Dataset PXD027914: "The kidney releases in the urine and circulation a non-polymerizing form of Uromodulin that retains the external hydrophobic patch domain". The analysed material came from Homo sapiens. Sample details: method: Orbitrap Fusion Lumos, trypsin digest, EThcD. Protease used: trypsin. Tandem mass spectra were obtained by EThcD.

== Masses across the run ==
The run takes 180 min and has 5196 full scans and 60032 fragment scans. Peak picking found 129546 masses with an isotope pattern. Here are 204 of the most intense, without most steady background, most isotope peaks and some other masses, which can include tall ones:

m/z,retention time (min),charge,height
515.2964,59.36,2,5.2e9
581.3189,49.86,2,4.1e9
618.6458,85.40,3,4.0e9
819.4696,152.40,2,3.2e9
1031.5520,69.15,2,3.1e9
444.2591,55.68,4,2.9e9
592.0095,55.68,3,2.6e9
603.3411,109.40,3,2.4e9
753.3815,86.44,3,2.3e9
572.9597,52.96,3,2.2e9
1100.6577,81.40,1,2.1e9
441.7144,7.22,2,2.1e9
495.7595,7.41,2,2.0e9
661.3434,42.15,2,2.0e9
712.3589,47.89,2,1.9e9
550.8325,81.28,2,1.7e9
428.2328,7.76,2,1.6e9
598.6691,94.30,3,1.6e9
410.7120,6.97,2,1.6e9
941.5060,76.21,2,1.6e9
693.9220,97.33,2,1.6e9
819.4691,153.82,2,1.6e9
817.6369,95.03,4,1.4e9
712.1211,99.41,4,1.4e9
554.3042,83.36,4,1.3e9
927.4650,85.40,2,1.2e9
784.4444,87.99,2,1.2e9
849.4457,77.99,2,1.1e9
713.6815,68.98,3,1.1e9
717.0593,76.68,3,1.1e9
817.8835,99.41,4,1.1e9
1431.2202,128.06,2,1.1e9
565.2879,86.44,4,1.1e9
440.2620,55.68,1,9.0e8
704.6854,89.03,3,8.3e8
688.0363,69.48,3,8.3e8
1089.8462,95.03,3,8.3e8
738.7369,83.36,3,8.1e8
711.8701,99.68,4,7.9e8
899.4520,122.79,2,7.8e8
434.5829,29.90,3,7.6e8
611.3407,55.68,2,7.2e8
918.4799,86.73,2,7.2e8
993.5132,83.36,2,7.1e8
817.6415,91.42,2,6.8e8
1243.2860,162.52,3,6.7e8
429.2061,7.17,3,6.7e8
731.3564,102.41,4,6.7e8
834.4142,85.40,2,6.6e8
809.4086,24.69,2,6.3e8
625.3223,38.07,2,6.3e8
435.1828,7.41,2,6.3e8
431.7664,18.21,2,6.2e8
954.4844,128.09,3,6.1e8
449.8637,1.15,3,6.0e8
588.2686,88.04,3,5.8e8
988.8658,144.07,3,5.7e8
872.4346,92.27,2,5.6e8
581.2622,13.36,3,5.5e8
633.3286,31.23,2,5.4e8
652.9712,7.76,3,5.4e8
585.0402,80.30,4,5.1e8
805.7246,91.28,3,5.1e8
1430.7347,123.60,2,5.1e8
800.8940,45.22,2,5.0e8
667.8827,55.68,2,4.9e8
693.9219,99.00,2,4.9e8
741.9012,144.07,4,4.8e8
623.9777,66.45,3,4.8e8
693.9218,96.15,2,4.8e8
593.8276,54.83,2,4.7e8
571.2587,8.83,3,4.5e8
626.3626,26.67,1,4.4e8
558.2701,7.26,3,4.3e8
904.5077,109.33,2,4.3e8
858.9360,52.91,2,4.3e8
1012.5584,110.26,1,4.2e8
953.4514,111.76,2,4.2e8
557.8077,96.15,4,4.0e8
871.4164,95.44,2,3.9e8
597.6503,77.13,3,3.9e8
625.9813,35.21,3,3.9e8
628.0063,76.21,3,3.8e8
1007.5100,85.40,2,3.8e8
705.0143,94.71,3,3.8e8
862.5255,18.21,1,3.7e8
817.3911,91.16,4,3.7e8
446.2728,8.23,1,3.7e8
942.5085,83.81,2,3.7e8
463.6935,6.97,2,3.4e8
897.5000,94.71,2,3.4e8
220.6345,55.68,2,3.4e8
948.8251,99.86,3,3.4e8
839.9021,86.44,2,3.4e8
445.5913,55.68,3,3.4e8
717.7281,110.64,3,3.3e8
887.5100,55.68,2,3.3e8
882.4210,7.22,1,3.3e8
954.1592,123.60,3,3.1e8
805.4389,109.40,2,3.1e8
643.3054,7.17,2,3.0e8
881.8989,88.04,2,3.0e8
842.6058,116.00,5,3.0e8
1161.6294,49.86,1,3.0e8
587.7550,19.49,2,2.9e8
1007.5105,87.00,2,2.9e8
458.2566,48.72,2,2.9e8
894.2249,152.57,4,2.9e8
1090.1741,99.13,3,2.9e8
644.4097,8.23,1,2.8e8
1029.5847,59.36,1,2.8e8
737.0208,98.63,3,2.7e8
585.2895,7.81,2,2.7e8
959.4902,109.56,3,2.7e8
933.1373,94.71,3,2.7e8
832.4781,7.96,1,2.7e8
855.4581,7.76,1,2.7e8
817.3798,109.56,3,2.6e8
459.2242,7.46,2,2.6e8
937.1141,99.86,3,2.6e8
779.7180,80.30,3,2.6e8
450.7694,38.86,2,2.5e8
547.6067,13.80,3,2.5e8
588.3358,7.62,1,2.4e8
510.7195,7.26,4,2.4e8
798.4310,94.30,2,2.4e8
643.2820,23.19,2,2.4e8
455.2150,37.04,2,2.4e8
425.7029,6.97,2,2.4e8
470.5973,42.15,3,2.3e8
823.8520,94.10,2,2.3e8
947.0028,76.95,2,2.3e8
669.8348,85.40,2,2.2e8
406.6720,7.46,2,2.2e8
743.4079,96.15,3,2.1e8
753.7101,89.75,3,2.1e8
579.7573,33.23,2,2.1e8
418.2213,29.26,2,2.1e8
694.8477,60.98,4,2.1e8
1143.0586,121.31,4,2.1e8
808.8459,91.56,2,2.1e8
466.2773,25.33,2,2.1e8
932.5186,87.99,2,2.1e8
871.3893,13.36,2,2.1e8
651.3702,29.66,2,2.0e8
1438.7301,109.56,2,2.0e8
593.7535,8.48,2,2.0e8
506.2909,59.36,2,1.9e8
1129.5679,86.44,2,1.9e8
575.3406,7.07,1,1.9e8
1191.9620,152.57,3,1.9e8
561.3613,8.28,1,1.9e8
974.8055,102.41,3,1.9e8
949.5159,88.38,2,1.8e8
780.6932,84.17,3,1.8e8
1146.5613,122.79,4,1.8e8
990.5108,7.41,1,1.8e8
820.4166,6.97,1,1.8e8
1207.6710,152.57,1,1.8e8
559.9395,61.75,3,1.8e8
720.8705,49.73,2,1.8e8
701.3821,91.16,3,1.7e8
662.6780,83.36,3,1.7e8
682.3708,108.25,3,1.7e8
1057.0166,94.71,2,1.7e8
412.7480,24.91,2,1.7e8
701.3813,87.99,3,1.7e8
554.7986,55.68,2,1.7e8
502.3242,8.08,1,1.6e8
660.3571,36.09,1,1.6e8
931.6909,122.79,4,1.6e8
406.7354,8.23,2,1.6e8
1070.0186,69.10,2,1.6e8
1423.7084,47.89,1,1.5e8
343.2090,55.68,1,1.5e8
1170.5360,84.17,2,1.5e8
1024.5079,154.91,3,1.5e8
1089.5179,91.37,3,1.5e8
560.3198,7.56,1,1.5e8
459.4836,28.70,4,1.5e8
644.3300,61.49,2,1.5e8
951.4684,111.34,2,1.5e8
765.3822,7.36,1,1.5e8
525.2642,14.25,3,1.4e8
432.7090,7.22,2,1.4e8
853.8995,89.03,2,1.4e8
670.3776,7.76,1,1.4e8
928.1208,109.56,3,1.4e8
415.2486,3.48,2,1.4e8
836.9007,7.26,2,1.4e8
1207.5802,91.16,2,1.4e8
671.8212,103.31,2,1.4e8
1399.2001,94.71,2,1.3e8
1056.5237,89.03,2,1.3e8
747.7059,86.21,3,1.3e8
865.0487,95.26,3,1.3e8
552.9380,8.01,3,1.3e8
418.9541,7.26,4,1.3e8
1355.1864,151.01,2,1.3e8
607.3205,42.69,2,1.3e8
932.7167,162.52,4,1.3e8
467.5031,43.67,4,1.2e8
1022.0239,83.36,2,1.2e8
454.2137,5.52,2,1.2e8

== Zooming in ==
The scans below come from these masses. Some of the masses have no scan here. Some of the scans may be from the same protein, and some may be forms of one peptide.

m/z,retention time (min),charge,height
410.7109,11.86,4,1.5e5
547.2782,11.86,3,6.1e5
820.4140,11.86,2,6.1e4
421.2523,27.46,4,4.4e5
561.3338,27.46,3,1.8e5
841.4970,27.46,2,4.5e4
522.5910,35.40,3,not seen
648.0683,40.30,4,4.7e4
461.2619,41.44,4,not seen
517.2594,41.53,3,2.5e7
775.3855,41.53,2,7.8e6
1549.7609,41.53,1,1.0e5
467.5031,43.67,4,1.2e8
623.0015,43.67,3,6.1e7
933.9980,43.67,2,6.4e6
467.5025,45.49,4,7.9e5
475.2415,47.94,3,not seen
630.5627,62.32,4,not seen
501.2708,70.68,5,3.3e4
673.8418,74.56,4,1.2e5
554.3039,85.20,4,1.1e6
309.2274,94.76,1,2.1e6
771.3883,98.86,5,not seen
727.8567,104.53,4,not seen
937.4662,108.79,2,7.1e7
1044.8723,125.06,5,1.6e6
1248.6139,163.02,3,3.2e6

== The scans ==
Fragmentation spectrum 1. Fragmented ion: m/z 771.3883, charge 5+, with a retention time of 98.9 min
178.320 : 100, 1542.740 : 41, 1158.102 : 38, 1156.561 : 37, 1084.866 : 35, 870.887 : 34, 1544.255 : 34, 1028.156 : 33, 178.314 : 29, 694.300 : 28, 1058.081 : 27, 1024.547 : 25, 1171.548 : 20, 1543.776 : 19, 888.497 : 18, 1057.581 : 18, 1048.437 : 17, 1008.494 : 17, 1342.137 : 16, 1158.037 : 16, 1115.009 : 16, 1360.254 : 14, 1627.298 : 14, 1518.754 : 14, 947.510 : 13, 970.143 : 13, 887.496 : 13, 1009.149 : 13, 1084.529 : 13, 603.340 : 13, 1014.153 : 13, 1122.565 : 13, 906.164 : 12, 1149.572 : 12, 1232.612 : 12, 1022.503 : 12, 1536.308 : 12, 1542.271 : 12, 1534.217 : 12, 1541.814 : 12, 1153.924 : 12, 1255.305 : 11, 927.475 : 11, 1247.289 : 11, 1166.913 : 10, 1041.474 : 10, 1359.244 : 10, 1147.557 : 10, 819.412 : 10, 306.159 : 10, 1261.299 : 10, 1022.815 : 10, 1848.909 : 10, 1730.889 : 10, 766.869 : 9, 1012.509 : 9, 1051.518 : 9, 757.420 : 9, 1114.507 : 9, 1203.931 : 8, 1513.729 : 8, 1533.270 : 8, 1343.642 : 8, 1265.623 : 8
Possible peptides:
  KC(+57.02)C(+57.02)VEC(+57.02)PPC(+57.02)PAPPVAGPSVFLFPPKPKDTLMISR | 90%
Source protein: Immunoglobulin heavy constant gamma 2 (IGHG2, P01859)
Identified fragments: c2 306.159, z5 603.340, c5 694.300, z13(2+) 757.420, z7 819.412, c15(2+) 870.887, z15(2+) 887.496, z8 947.510, c27(3+) 1012.509, c8 1048.437, z19(2+) 1057.581, z19(2+) isotope 1058.081, c29(3+) 1084.529, c29(3+) isotope 1084.866, c20(2+) 1114.507, c20(2+) isotope 1115.009, c33(3+) 1232.612

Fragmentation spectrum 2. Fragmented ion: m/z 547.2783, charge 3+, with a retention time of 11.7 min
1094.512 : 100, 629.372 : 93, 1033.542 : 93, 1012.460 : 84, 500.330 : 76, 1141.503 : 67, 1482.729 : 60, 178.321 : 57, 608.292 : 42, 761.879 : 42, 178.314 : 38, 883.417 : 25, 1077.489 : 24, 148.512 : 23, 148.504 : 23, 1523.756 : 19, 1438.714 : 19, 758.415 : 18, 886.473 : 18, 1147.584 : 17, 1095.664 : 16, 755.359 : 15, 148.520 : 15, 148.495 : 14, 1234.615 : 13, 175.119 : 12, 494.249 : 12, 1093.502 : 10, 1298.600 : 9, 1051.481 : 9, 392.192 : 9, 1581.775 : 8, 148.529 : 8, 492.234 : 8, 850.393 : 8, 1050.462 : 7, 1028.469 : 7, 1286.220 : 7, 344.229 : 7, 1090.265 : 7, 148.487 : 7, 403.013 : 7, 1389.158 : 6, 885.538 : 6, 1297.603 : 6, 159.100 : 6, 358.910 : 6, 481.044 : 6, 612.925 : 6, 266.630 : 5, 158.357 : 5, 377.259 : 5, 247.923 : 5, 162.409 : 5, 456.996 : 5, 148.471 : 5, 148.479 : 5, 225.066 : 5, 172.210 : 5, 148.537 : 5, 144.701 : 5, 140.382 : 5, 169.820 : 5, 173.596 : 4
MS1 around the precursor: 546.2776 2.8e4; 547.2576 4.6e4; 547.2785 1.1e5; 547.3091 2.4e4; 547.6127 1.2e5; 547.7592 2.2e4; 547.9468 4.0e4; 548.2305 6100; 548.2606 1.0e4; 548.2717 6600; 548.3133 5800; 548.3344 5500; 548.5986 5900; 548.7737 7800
Possible peptides:
  TKPREEQFNSTFR | 99%
Source protein: Immunoglobulin heavy constant gamma 2 (IGHG2, P01859)
Identified fragments: z1 159.100, y1 175.119, c3 344.229, z4 494.249, c4 500.330, z5 608.292, c5 629.372, z6 755.359, c6 758.415, z12(2+) 761.879, z7 883.417, c7 886.473, z8 1012.460, y8 1028.469, c8 1033.542, z9 1141.503, c9 1147.584, c10 1234.615, z10 1297.603, z10 isotope 1298.600, c12 1482.729, z12+H 1523.756

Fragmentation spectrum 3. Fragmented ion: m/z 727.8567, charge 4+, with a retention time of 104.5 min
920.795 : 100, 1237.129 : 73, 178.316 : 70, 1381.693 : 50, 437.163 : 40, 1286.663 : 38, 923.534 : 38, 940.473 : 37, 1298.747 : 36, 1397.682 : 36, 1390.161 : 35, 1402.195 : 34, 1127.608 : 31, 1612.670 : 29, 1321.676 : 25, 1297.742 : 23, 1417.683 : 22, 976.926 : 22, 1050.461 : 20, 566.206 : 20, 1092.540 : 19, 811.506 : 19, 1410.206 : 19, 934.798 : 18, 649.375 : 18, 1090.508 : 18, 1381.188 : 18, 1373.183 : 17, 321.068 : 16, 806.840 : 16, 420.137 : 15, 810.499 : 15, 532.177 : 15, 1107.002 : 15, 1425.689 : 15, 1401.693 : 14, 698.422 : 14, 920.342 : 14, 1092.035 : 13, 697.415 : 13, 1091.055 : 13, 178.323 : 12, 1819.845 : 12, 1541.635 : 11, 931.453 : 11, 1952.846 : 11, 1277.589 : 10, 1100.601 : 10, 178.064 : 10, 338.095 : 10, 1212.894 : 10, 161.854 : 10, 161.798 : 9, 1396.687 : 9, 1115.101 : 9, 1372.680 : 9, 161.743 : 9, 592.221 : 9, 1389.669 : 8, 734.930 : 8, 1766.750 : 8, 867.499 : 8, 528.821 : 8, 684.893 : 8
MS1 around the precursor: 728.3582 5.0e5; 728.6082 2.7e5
Possible peptides:
  C(+57.02)C(+57.02)VEC(+57.02)PPC(+57.02)PAPPVAGPSVFLFPPKPK | 99%
Source protein: Immunoglobulin heavy constant gamma 2 (IGHG2, P01859)
Identified fragments: c1 178.064, b2 321.068, c2 338.095, b3 420.137, c3 437.163, z9(2+) 528.821, c4 566.206, z12(2+) 649.375, z13(2+) 684.893, z6 697.415, z6+H 698.422, z7 810.499, z7+H 811.506, c7 920.342, y18(2+) 923.534, y21(2+) 1100.601, z23(2+) 1237.129, z24(2+) 1286.663, z12 1297.742, z12+H 1298.747, c25(2+) 1390.161, c13 1541.635, c14 1612.670, c16 1766.750, c18 1952.846

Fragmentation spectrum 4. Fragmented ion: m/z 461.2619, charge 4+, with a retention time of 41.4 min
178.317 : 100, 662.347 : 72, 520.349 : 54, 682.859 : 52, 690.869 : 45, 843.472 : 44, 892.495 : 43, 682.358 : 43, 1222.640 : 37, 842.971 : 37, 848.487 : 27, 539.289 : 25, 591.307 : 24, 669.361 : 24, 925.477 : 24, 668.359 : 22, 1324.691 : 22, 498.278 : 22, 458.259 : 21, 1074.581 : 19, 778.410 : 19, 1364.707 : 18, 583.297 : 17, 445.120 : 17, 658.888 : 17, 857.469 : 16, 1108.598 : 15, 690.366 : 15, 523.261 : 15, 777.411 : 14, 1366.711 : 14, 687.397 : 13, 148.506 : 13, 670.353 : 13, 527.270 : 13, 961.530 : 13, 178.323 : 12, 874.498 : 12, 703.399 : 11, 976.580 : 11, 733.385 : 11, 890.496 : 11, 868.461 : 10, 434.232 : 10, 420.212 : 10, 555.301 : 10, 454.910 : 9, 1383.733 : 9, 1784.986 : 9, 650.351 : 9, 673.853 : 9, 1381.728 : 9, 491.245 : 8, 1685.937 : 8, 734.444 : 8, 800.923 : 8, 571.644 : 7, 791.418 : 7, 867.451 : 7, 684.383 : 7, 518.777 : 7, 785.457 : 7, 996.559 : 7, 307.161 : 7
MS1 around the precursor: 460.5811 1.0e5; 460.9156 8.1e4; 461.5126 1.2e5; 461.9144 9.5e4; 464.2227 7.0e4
Possible peptides:
  VIIYEVNKRPSGVPDR | 99%
Source protein: Immunoglobulin lambda-1 light chain (P0DOX8)
Identified fragments: z8(2+) 434.232, z9(2+) 498.278, z5 527.270, z10(2+) 555.301, c11(2+) 658.888, y12-H2O(2+) 668.359, z12(2+) 669.361, c12(2+) 687.397, c6 734.444, c14(2+) 785.457, c15(2+) 842.971, c15(2+) isotope 843.472, c7 848.487, z8 867.451, z8+H 868.461, c8 976.580, z9+H 996.559

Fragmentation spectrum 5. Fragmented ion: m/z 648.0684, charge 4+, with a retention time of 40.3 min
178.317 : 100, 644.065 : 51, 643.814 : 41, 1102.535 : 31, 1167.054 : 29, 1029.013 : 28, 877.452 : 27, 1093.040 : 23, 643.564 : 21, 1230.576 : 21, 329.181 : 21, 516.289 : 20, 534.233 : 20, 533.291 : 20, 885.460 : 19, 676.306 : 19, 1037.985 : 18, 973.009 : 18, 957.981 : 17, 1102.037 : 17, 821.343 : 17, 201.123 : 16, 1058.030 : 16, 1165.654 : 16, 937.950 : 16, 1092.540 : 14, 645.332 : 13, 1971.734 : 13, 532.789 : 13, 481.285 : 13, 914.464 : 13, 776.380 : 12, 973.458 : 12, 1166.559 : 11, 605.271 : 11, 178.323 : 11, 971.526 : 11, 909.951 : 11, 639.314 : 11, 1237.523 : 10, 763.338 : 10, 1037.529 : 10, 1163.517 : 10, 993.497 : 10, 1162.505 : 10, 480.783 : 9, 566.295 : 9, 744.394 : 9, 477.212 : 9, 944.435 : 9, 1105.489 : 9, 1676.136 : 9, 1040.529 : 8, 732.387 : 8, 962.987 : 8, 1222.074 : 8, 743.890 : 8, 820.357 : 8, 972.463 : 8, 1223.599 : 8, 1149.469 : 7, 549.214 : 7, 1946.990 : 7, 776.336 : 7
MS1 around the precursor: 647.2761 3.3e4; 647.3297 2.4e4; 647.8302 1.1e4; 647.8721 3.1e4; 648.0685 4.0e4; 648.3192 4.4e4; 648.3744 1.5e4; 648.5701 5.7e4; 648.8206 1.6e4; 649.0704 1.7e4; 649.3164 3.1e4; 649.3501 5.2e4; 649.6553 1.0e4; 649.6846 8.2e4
Possible peptides:
  ELGC(+57.02)GAASGTPSGILYEPPAEKEQK | 99%
Source protein: CD5 antigen-like (CD5L, O43866)
Identified fragments: internal-AEK 329.181, c4 477.212, z4 516.289, c5 534.233, c6 605.271, precursor-H2O(4+) 643.564, precursor-NH3(4+) 643.814, precursor-NH3(4+) isotope 644.065, z5 645.332, c7 676.306, y6 732.387, c8 763.338, c9 820.357, z17(2+) 914.464, z18(2+) 957.981, z19(2+) 993.497, z20(2+) 1029.013, y9-H2O 1037.529, z9+H 1040.529, c22(2+) 1102.037, c22(2+) isotope 1102.535, c12 1105.489, c13 1162.505, c13 isotope 1163.517, c23(2+) 1166.559, c23(2+) isotope 1167.054, b24(2+) 1222.074, c24(2+) 1230.576

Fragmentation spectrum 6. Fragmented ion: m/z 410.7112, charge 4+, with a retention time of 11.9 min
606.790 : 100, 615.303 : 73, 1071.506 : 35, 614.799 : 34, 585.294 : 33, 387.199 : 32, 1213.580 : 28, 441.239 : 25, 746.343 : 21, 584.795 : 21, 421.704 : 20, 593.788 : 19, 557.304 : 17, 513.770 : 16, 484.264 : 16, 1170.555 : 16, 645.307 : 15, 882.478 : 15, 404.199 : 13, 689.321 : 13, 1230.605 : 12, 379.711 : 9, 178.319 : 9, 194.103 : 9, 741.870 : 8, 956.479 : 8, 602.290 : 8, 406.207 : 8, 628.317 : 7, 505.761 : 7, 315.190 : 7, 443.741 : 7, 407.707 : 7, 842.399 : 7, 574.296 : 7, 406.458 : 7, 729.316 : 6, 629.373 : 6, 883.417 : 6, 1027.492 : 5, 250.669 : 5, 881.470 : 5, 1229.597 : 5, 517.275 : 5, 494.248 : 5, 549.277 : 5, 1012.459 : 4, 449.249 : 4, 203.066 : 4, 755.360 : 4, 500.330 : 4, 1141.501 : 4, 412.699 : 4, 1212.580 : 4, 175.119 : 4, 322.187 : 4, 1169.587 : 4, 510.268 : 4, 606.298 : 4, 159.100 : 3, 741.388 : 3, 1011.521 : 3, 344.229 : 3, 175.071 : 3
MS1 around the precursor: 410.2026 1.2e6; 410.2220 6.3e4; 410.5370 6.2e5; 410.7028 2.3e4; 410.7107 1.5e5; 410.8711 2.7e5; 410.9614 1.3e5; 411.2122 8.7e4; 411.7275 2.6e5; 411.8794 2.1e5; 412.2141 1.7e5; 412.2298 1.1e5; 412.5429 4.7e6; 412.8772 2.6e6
Same neutral mass as scan 2, in a different charge state and at about the same time. Shared peaks include scan 2's c5, y1, z1, z4, z6, z7, z8 and z9.
Possible peptides:
  TKPREEQFNSTFR | 90%
Source protein: Immunoglobulin heavy constant gamma 2 (IGHG2, P01859)
Identified fragments: z1 159.100, y1 175.119, c4(2+) 250.669, c5(2+) 315.190, y2 322.187, c3 344.229, c6(2+) 379.711, precursor-H2O(4+) 406.207, precursor-NH3(4+) 406.458, c7(2+) 443.741, z4 494.248, c4 500.330, y4 510.268, c8(2+) 517.275, c9(2+) 574.296, y5-H2O 606.298, c5 629.373, b6 741.388, c12(2+) 741.870, z6 755.360, z7 883.417, z8 1012.459, z9 1141.501

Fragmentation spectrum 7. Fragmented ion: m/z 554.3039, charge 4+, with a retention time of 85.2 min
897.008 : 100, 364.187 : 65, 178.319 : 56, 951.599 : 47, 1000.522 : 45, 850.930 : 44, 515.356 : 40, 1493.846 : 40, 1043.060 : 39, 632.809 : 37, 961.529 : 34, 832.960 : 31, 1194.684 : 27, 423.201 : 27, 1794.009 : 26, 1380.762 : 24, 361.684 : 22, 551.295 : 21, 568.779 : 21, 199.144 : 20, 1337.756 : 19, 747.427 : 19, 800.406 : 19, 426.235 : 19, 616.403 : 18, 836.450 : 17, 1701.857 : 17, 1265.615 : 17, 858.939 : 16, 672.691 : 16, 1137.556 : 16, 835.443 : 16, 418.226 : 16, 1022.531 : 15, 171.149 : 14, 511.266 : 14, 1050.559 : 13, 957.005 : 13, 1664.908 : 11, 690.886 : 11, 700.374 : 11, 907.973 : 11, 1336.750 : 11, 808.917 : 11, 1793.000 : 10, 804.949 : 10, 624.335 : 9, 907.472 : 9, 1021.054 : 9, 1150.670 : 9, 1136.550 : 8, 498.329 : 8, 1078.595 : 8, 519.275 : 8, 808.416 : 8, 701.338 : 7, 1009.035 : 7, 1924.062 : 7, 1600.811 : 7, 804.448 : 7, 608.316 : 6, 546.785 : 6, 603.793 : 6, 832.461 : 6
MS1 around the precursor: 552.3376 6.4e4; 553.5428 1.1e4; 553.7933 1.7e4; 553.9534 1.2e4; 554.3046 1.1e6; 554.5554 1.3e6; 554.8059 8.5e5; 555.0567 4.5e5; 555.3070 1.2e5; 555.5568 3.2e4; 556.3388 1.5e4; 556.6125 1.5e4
Possible peptides:
  VVSVLTVVHQDWLNGKEYK | 99%
Source protein: Immunoglobulin heavy constant gamma 2 (IGHG2, P01859)
Identified fragments: a2 171.149, b2 199.144, z6(2+) 361.684, z7(2+) 418.226, z3 423.201, y7(2+) 426.235, b5 498.329, z8(2+) 511.266, c5 515.356, y8(2+) 519.275, z4 551.295, z9(2+) 568.779, z5 608.316, c6 616.403, y5 624.335, z10(2+) 632.809, y17(3+) 672.691, c12(2+) 690.886, z18(3+) 700.374, z11(2+) 701.338, c13(2+) 747.427, z13(2+) 800.406, c14(2+) 804.448, c14(2+) isotope 804.949, y13(2+) 808.416, y13(2+) isotope 808.917, c15(2+) 832.960, z7 835.443, z7+H 836.450, z14(2+) 850.930, y14(2+) 858.939, c16(2+) 897.008, z15(2+) 907.472, z15(2+) isotope 907.973, c9 951.599, z16(2+) 957.005, c17(2+) 961.529, z17(2+) 1000.522, z8+H 1022.531, c18(2+) 1043.060, z9 1136.550, z9+H 1137.556, c11 1194.684, z10+H 1265.615, c12 1380.762, c13 1493.846, z13+H 1600.811, c15 1664.908, z14+H 1701.857, c16 1793.000

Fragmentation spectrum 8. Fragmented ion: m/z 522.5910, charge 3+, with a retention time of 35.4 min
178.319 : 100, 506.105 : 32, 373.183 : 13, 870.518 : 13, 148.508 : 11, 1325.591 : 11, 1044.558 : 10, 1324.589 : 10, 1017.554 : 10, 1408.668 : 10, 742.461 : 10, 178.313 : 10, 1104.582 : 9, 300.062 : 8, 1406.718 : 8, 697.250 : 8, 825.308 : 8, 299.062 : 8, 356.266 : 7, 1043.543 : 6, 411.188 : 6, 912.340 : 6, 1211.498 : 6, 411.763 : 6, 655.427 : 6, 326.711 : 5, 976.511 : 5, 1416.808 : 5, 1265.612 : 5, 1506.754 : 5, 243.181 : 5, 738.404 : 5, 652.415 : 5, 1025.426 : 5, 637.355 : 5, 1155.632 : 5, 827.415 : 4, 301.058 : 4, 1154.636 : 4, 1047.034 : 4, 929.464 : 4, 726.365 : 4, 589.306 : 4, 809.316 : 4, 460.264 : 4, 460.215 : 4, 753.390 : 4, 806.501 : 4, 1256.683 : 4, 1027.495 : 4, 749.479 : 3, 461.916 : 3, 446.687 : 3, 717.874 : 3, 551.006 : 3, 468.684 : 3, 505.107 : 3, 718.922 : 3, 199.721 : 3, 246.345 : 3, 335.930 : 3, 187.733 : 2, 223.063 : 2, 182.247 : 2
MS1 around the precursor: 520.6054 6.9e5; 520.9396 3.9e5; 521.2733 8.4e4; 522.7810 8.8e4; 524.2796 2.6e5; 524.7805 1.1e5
Possible peptides:
  KPIWLSQM(+15.99)SC(+57.02)SGR | 99%
Source protein: CD5 antigen-like (CD5L, O43866)
Identified fragments: c2 243.181, c3 356.266, c5 655.427, z6 697.250, c6 742.461, z7 825.308, c7 870.518, z8 912.340, c8 1017.554, z9 1025.426, c9 1104.582, z10 1211.498, z11 1324.589, z11+H 1325.591, c12 1408.668

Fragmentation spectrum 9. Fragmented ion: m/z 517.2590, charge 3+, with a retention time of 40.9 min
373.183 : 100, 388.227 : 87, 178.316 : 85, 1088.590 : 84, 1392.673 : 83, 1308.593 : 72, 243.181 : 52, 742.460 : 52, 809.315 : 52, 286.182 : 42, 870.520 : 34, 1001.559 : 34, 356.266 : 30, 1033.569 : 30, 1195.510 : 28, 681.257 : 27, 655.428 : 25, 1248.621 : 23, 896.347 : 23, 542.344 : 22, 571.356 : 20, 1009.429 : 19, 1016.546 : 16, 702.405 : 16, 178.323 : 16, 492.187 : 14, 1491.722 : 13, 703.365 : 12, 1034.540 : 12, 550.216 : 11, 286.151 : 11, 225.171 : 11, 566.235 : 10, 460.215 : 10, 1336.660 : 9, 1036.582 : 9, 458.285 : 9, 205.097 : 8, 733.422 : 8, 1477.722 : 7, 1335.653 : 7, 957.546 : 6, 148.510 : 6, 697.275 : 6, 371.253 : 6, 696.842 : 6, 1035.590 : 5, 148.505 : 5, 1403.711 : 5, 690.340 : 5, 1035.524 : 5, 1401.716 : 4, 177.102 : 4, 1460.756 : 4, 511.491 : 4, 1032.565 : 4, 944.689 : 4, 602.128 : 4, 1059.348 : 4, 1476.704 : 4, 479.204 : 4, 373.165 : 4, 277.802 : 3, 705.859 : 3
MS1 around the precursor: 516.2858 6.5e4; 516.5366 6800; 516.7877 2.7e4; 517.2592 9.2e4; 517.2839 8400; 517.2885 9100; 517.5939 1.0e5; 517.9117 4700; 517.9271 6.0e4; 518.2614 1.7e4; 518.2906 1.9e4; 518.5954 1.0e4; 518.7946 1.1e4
Relative to scan 8, this peptide measures about 16.00 Da lighter. The peaks in common include that scan's c2, c3, c5, c6 and c7. Moved by the same mass: scan 8's c8 to 1001.559, c9 to 1088.590, c12 to 1392.673, z6 to 681.257, z7 to 809.315.
Possible peptides:
  KPIWLSQMSC(+57.02)SGR | 95%
Source protein: CD5 antigen-like (CD5L, O43866)
Identified fragments: c2 243.181, c3 356.266, y4 479.204, c4 542.344, z5 550.216, y5 566.235, c5 655.428, z6 681.257, c12(2+) 696.842, y6 697.275, c6 742.460, z7 809.315, c7 870.520, z8 896.347, c8 1001.559, z9 1009.429, c9 1088.590, z10 1195.510, c10 1248.621, z11 1308.593, c11 1335.653, c11 isotope 1336.660, c12 1392.673

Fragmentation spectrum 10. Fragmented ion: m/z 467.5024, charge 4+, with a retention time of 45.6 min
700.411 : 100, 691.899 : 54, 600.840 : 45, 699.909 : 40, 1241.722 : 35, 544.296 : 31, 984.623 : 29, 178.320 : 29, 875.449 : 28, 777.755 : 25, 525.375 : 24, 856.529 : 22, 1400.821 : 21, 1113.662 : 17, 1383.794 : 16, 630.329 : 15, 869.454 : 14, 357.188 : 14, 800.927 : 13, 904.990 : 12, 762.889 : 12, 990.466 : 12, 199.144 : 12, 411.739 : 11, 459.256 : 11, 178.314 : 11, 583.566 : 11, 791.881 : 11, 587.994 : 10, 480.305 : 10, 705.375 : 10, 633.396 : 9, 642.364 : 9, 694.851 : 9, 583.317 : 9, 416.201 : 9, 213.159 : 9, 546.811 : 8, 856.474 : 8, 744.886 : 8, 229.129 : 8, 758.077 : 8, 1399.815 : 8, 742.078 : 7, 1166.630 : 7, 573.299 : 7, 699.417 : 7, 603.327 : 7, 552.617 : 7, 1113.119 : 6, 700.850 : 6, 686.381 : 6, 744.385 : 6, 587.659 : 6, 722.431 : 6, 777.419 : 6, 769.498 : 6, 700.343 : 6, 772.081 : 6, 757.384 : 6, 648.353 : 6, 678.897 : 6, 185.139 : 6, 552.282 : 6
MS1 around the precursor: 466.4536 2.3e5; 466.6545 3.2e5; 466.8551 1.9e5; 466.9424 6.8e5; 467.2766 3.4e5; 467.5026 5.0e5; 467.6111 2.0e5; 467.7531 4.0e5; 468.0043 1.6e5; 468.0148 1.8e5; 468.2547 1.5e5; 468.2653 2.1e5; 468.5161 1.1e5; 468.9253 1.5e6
Possible peptides:
  LVGGDNLC(+57.02)SGRLEVLHK | 99%
Source protein: CD5 antigen-like (CD5L, O43866)
Identified fragments: b2 213.159, c5 459.256, z4 480.305, y15(3+) 552.282, y15(3+) isotope 552.617, c6 573.299, c12(2+) 630.329, z11(2+) 648.353, c7 686.381, c13(2+) 694.851, z12(2+) 705.375, z6 722.431, c14(2+) 744.385, c14(2+) isotope 744.886, z13(2+) 762.889, c15(2+) 800.927, c16(2+) 869.454, c10 990.466

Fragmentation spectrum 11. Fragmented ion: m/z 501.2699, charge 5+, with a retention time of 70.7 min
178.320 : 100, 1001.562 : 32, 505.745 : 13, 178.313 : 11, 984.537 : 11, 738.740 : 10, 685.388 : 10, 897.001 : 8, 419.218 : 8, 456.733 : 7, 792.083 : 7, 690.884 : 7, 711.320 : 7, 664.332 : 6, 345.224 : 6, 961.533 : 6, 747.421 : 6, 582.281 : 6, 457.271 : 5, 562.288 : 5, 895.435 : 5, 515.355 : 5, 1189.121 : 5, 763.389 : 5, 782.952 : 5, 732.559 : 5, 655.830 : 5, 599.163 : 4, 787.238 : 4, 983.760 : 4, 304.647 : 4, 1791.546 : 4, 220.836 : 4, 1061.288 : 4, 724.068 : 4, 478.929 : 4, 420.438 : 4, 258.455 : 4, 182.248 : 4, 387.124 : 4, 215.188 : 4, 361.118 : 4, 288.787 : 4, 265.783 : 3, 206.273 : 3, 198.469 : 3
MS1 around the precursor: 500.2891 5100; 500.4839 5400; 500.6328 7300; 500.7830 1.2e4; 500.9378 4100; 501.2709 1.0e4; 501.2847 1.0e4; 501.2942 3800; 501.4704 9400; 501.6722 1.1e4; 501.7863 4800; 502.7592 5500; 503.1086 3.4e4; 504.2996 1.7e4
Relative to scan 7, the neutral mass is about 288.13 Da heavier. Recurring here: that scan's c5, c12(2+), c13(2+), c16(2+) and c17(2+). Moved by the same mass, divided by the ion's charge: that scan's z3 to 711.320 (z5 here), z6(2+) to 505.745 (z8(2+) here), z7(2+) to 562.288 (z9(2+) here).
Possible peptides:
  VVSVLTVVHQDWLNGKEYKC(+57.02)K | 90%
Source protein: Immunoglobulin heavy constant gamma 2 (IGHG2, P01859)
Identified fragments: z3 419.218, y7(2+) 456.733, z8(2+) 505.745, c5 515.355, z9(2+) 562.288, z4 582.281, c12(2+) 690.884, z5 711.320, c13(2+) 747.421, z19(3+) 763.389, y7-NH3 895.435, c16(2+) 897.001, c17(2+) 961.533

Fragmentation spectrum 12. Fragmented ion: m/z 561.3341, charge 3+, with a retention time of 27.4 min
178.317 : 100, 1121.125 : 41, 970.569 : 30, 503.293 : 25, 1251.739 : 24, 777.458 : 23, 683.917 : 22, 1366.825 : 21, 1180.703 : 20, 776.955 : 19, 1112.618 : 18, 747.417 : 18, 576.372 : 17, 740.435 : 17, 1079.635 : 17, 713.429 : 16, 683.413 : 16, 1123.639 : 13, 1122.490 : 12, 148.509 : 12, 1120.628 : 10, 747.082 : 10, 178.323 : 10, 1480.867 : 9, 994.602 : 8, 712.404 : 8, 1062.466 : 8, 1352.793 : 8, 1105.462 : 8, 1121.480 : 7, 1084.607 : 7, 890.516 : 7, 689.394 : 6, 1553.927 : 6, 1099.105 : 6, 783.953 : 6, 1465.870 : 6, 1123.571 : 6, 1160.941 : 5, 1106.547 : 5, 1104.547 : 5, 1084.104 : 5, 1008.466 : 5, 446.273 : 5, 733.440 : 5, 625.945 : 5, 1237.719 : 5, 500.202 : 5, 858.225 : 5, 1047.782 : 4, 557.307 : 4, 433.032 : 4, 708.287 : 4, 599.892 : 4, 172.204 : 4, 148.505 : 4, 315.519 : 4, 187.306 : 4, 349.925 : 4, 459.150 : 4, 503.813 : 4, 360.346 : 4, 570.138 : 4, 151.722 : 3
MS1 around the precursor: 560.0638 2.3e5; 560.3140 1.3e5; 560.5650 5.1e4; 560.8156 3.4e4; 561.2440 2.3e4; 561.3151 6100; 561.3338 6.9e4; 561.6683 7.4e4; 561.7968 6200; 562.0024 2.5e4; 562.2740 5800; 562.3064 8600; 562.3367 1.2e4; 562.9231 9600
Possible peptides:
  VSNKGLPAPIEKTISK | 99%
Source protein: Immunoglobulin heavy constant gamma 2 (IGHG2, P01859)
Identified fragments: c4 446.273, c5 503.293, y5 576.372, z13(2+) 683.413, z13(2+) isotope 683.917, z6 689.394, c7 713.429, c14(2+) 733.440, z14(2+) 740.435, c15(2+) 776.955, c15(2+) isotope 777.458, z15(2+) 783.953, z9 970.569, c10 994.602, c11 1123.639, z11 1180.703, z12 1237.719, c12 1251.739, c13 1352.793, z13+H 1366.825, c14 1465.870, z14+H 1480.867

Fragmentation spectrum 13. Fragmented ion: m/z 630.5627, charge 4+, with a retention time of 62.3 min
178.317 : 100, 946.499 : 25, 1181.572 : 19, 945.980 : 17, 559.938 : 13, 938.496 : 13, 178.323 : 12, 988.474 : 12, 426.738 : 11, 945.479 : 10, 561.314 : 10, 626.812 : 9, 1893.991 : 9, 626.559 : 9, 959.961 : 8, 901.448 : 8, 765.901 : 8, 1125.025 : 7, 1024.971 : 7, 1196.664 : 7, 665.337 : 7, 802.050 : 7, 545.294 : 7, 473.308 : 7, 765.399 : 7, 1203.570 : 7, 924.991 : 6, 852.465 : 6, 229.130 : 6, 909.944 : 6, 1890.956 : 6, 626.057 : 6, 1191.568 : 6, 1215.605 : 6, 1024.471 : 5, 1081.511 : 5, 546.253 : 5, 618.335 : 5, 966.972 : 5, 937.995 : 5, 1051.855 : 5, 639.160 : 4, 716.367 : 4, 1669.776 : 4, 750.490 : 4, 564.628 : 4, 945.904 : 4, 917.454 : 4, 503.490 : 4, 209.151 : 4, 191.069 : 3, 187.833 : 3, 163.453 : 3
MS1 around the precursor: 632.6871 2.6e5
Possible peptides:
  VEVKHQNQWYTVC(+57.02)QTGWSLR | 99%
Source protein: CD5 antigen-like (CD5L, O43866)
Identified fragments: c7(2+) 426.738, c4 473.308, z4 545.294, y4 561.314, y5 618.335, precursor-H2O(4+) 626.057, c10(2+) 665.337, c12(2+) 765.399, c12(2+) isotope 765.901, z19(3+) 802.050, c7 852.465, c15(2+) 959.961, c16(2+) 988.474, z16(2+) 1024.471, z16(2+) isotope 1024.971, c17(2+) 1081.511, c18(2+) 1125.025, c19(2+) 1181.572, z10 1191.568, z13+H 1669.776

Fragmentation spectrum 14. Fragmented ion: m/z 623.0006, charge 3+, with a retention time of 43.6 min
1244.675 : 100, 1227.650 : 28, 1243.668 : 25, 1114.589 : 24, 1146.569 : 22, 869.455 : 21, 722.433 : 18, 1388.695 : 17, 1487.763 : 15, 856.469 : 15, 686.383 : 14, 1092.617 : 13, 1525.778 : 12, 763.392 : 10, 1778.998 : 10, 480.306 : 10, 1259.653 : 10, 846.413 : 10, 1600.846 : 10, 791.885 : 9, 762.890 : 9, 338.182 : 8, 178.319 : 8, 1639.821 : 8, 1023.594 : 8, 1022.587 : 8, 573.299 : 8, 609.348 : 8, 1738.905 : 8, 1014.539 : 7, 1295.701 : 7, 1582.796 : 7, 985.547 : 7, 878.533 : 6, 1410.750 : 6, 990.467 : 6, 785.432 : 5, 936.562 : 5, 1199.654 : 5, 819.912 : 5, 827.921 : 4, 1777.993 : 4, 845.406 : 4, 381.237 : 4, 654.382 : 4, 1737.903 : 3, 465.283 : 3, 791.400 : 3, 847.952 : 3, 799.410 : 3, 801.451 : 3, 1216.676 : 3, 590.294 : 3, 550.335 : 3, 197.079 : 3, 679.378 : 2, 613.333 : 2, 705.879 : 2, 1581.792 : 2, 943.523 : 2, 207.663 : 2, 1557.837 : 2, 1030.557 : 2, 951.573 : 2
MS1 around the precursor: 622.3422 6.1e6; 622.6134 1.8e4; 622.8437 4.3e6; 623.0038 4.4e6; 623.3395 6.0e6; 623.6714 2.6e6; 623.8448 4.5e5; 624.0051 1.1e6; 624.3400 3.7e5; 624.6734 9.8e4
Same neutral mass as scan 10, in a different charge state, but 2 min earlier. Shared peaks include that scan's c6, c7, c10, c16(2+), z4, z6 and z13(2+).
Possible peptides:
  LVGGDNLC(+57.02)SGRLEVLHK | 99%
Source protein: CD5 antigen-like (CD5L, O43866)
Identified fragments: z3 381.237, z4 480.306, c6 573.299, z5 609.348, c7 686.383, z6 722.433, z13(2+) 762.890, z13(2+) isotope 763.392, z14(2+) 791.400, y14(2+) 799.410, z15(2+) 819.912, y15(2+) 827.921, c8-H 845.406, c8 846.413, c16(2+) 869.455, z7 878.533, z8+H 936.562, y8 951.573, c10 990.467, z9 1022.587, z9+H 1023.594, c11 1146.569, c12 1259.653, z11 1295.701, c13 1388.695, z12+H 1410.750, c14 1487.763, z13+H 1525.778, z14 1581.792, z14+H 1582.796, c15 1600.846, z15+H 1639.821, c16 1737.903

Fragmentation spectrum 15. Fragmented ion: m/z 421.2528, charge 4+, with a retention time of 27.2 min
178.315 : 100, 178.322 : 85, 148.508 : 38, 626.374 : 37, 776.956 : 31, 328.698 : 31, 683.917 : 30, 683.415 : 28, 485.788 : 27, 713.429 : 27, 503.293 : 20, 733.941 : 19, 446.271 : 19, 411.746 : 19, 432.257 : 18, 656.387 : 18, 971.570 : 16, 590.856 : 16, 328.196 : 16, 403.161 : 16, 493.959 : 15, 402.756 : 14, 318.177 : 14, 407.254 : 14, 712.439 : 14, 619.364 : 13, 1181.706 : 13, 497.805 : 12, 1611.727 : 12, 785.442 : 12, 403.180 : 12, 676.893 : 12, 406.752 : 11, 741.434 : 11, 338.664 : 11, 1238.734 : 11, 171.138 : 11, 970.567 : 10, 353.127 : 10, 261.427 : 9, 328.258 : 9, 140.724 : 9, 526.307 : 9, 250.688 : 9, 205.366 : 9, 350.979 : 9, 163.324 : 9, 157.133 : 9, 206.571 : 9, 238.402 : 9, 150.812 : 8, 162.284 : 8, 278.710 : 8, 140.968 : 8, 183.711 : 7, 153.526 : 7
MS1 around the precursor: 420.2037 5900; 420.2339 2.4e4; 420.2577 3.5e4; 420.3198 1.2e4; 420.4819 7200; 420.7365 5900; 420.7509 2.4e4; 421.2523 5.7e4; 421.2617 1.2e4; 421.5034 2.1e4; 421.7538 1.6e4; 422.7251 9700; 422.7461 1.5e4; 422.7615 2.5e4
Same neutral mass as scan 12, in a different charge state and at about the same time. Recurring here: scan 12's c4, c5, c7, c15(2+), z9 and z13(2+).
Possible peptides:
  VSNKGLPAPIEKTISK | 99%
Source protein: Immunoglobulin heavy constant gamma 2 (IGHG2, P01859)
Identified fragments: c3 318.177, z4 432.257, c4 446.271, z9(2+) 485.788, z14(3+) 493.959, c10(2+) 497.805, c5 503.293, z11(2+) 590.856, z12(2+) 619.364, c12(2+) 626.374, c13(2+) 676.893, z13(2+) 683.415, z13(2+) isotope 683.917, c7 713.429, c15(2+) 776.956, z9 970.567, z9+H 971.570, z11+H 1181.706, z12+H 1238.734

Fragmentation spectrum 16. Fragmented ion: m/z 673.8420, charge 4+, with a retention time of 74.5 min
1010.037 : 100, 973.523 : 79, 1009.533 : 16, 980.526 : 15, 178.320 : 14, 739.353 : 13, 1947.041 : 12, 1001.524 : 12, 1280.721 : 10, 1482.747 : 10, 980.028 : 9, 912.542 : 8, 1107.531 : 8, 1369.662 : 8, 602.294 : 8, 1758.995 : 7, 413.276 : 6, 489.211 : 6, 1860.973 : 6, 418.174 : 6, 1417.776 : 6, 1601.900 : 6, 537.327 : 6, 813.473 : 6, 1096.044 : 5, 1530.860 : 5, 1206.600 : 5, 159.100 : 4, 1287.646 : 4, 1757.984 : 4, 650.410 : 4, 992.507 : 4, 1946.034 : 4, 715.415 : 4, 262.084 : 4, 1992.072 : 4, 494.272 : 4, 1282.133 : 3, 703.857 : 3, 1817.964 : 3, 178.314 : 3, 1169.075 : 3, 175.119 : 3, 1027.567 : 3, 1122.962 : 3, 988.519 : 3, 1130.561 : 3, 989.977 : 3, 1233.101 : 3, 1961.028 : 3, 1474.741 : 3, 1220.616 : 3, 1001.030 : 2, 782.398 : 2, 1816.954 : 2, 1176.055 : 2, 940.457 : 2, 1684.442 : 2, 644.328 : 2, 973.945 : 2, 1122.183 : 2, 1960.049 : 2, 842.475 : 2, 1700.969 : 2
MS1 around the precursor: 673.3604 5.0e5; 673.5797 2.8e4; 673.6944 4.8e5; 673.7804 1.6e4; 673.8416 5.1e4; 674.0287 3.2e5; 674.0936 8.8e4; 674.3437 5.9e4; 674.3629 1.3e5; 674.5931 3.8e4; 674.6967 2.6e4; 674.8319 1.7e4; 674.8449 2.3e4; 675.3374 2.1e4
Possible peptides:
  GPSVFPLAPC(+57.02)SRSTSESTAALGC(+57.02)LVK | 60%
Source protein: Immunoglobulin heavy constant gamma 2 (IGHG2, P01859) (or a close relative), if the peptide is right
Identified fragments: c7 715.415, z15(2+) 782.398, z19(2+) 989.977, c22(2+) 1096.044, c11 1130.561, c23(2+) 1176.055, z12+H 1220.616, c25(2+) 1282.133, c14 1474.741

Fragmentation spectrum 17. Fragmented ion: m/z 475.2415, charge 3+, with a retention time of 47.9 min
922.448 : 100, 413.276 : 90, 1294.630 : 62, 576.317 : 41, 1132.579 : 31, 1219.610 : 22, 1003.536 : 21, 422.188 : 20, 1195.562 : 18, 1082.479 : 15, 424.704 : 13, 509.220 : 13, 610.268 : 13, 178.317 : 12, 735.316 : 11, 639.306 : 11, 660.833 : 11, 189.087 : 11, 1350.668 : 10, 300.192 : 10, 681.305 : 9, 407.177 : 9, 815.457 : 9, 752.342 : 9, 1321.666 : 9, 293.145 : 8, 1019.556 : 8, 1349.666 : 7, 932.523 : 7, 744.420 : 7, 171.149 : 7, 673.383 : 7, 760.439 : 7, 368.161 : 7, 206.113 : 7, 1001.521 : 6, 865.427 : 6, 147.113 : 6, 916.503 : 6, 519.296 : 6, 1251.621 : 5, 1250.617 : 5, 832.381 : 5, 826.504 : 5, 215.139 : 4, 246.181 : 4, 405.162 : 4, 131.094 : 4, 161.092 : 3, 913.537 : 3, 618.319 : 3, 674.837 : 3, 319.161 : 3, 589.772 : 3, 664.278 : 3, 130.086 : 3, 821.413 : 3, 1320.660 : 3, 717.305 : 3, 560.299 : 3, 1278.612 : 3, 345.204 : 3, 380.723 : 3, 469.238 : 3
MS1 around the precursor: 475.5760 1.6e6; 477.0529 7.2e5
Possible peptides:
  STSESTAALGC(+57.02)LVK | 99%
Source protein: Immunoglobulin heavy constant gamma 2 (IGHG2, P01859) (or a close relative)
Identified fragments: y1-NH3 130.086, z1 131.094, y1 147.113, a2 161.092, b2 189.087, c2 206.113, y2 246.181, c3 293.145, y6(2+) 345.204, y7(2+) 380.723, b4 405.162, c4 422.188, precursor-H2O(3+) 469.238, c5 509.220, y4 519.296, z5 560.299, y5 576.317, c6 610.268, y12(2+) 618.319, z13(2+) 660.833, b7 664.278, z6 673.383, c7 681.305, b8-H2O 717.305, b8 735.316, z7 744.420, c8 752.342, y7 760.439, z8 815.457, c9 865.427, z9 916.503, c10 922.448, y9 932.523, z10 1003.536, y10 1019.556, c11 1082.479, z11 1132.579, c12 1195.562, z12 1219.610, c13 1294.630, z13 1320.660, z13+H 1321.666

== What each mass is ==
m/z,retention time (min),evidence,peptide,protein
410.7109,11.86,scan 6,TKPREEQFNSTFR,IGHG2
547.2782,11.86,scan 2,TKPREEQFNSTFR,IGHG2
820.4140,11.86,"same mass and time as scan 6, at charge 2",TKPREEQFNSTFR,IGHG2
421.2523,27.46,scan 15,VSNKGLPAPIEKTISK,IGHG2
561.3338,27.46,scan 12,VSNKGLPAPIEKTISK,IGHG2
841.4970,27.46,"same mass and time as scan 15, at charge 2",VSNKGLPAPIEKTISK,IGHG2
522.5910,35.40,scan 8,KPIWLSQM(+15.99)SC(+57.02)SGR,CD5L
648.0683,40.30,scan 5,ELGC(+57.02)GAASGTPSGILYEPPAEKEQK,CD5L
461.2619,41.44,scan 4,VIIYEVNKRPSGVPDR,Immunoglobulin lambda-1 light chain (P0DOX8)
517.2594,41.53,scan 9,KPIWLSQMSC(+57.02)SGR,CD5L
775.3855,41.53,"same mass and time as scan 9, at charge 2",KPIWLSQMSC(+57.02)SGR,CD5L
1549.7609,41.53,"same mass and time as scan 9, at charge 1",KPIWLSQMSC(+57.02)SGR,CD5L
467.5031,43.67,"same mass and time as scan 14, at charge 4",LVGGDNLC(+57.02)SGRLEVLHK,CD5L
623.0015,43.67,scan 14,LVGGDNLC(+57.02)SGRLEVLHK,CD5L
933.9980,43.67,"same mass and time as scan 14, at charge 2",LVGGDNLC(+57.02)SGRLEVLHK,CD5L
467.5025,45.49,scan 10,LVGGDNLC(+57.02)SGRLEVLHK,CD5L
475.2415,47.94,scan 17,STSESTAALGC(+57.02)LVK,IGHG2 (or a close relative)
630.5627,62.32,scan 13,VEVKHQNQWYTVC(+57.02)QTGWSLR,CD5L
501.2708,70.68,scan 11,VVSVLTVVHQDWLNGKEYKC(+57.02)K,IGHG2
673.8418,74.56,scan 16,GPSVFPLAPC(+57.02)SRSTSESTAALGC(+57.02)LVK (uncertain),"IGHG2 (or a close relative), if the peptide is right"
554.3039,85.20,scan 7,VVSVLTVVHQDWLNGKEYK,IGHG2
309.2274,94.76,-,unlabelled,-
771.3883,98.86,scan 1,KC(+57.02)C(+57.02)VEC(+57.02)PPC(+57.02)PAPPVAGPSVFLFPPKPKDTLMISR,IGHG2
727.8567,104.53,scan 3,C(+57.02)C(+57.02)VEC(+57.02)PPC(+57.02)PAPPVAGPSVFLFPPKPK,IGHG2
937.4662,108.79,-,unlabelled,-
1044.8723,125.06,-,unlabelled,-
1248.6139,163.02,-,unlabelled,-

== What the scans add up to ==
- Scans 1, 2, 3, 6, 7, 11, 12, 15 and 17: 7 peptides of Immunoglobulin heavy constant gamma 2 (IGHG2, P01859). These scans cover residues 17-30, 101-134 and 168-217 of its 395 residues. 1 of the peptides could also come from a close relative. Scan 16 may belong here too.
- Scans 5, 8, 9, 10, 13 and 14: 4 peptides of CD5 antigen-like (CD5L, O43866). These scans cover residues 64-88, 151-170, 199-211 and 246-262 of its 347 residues.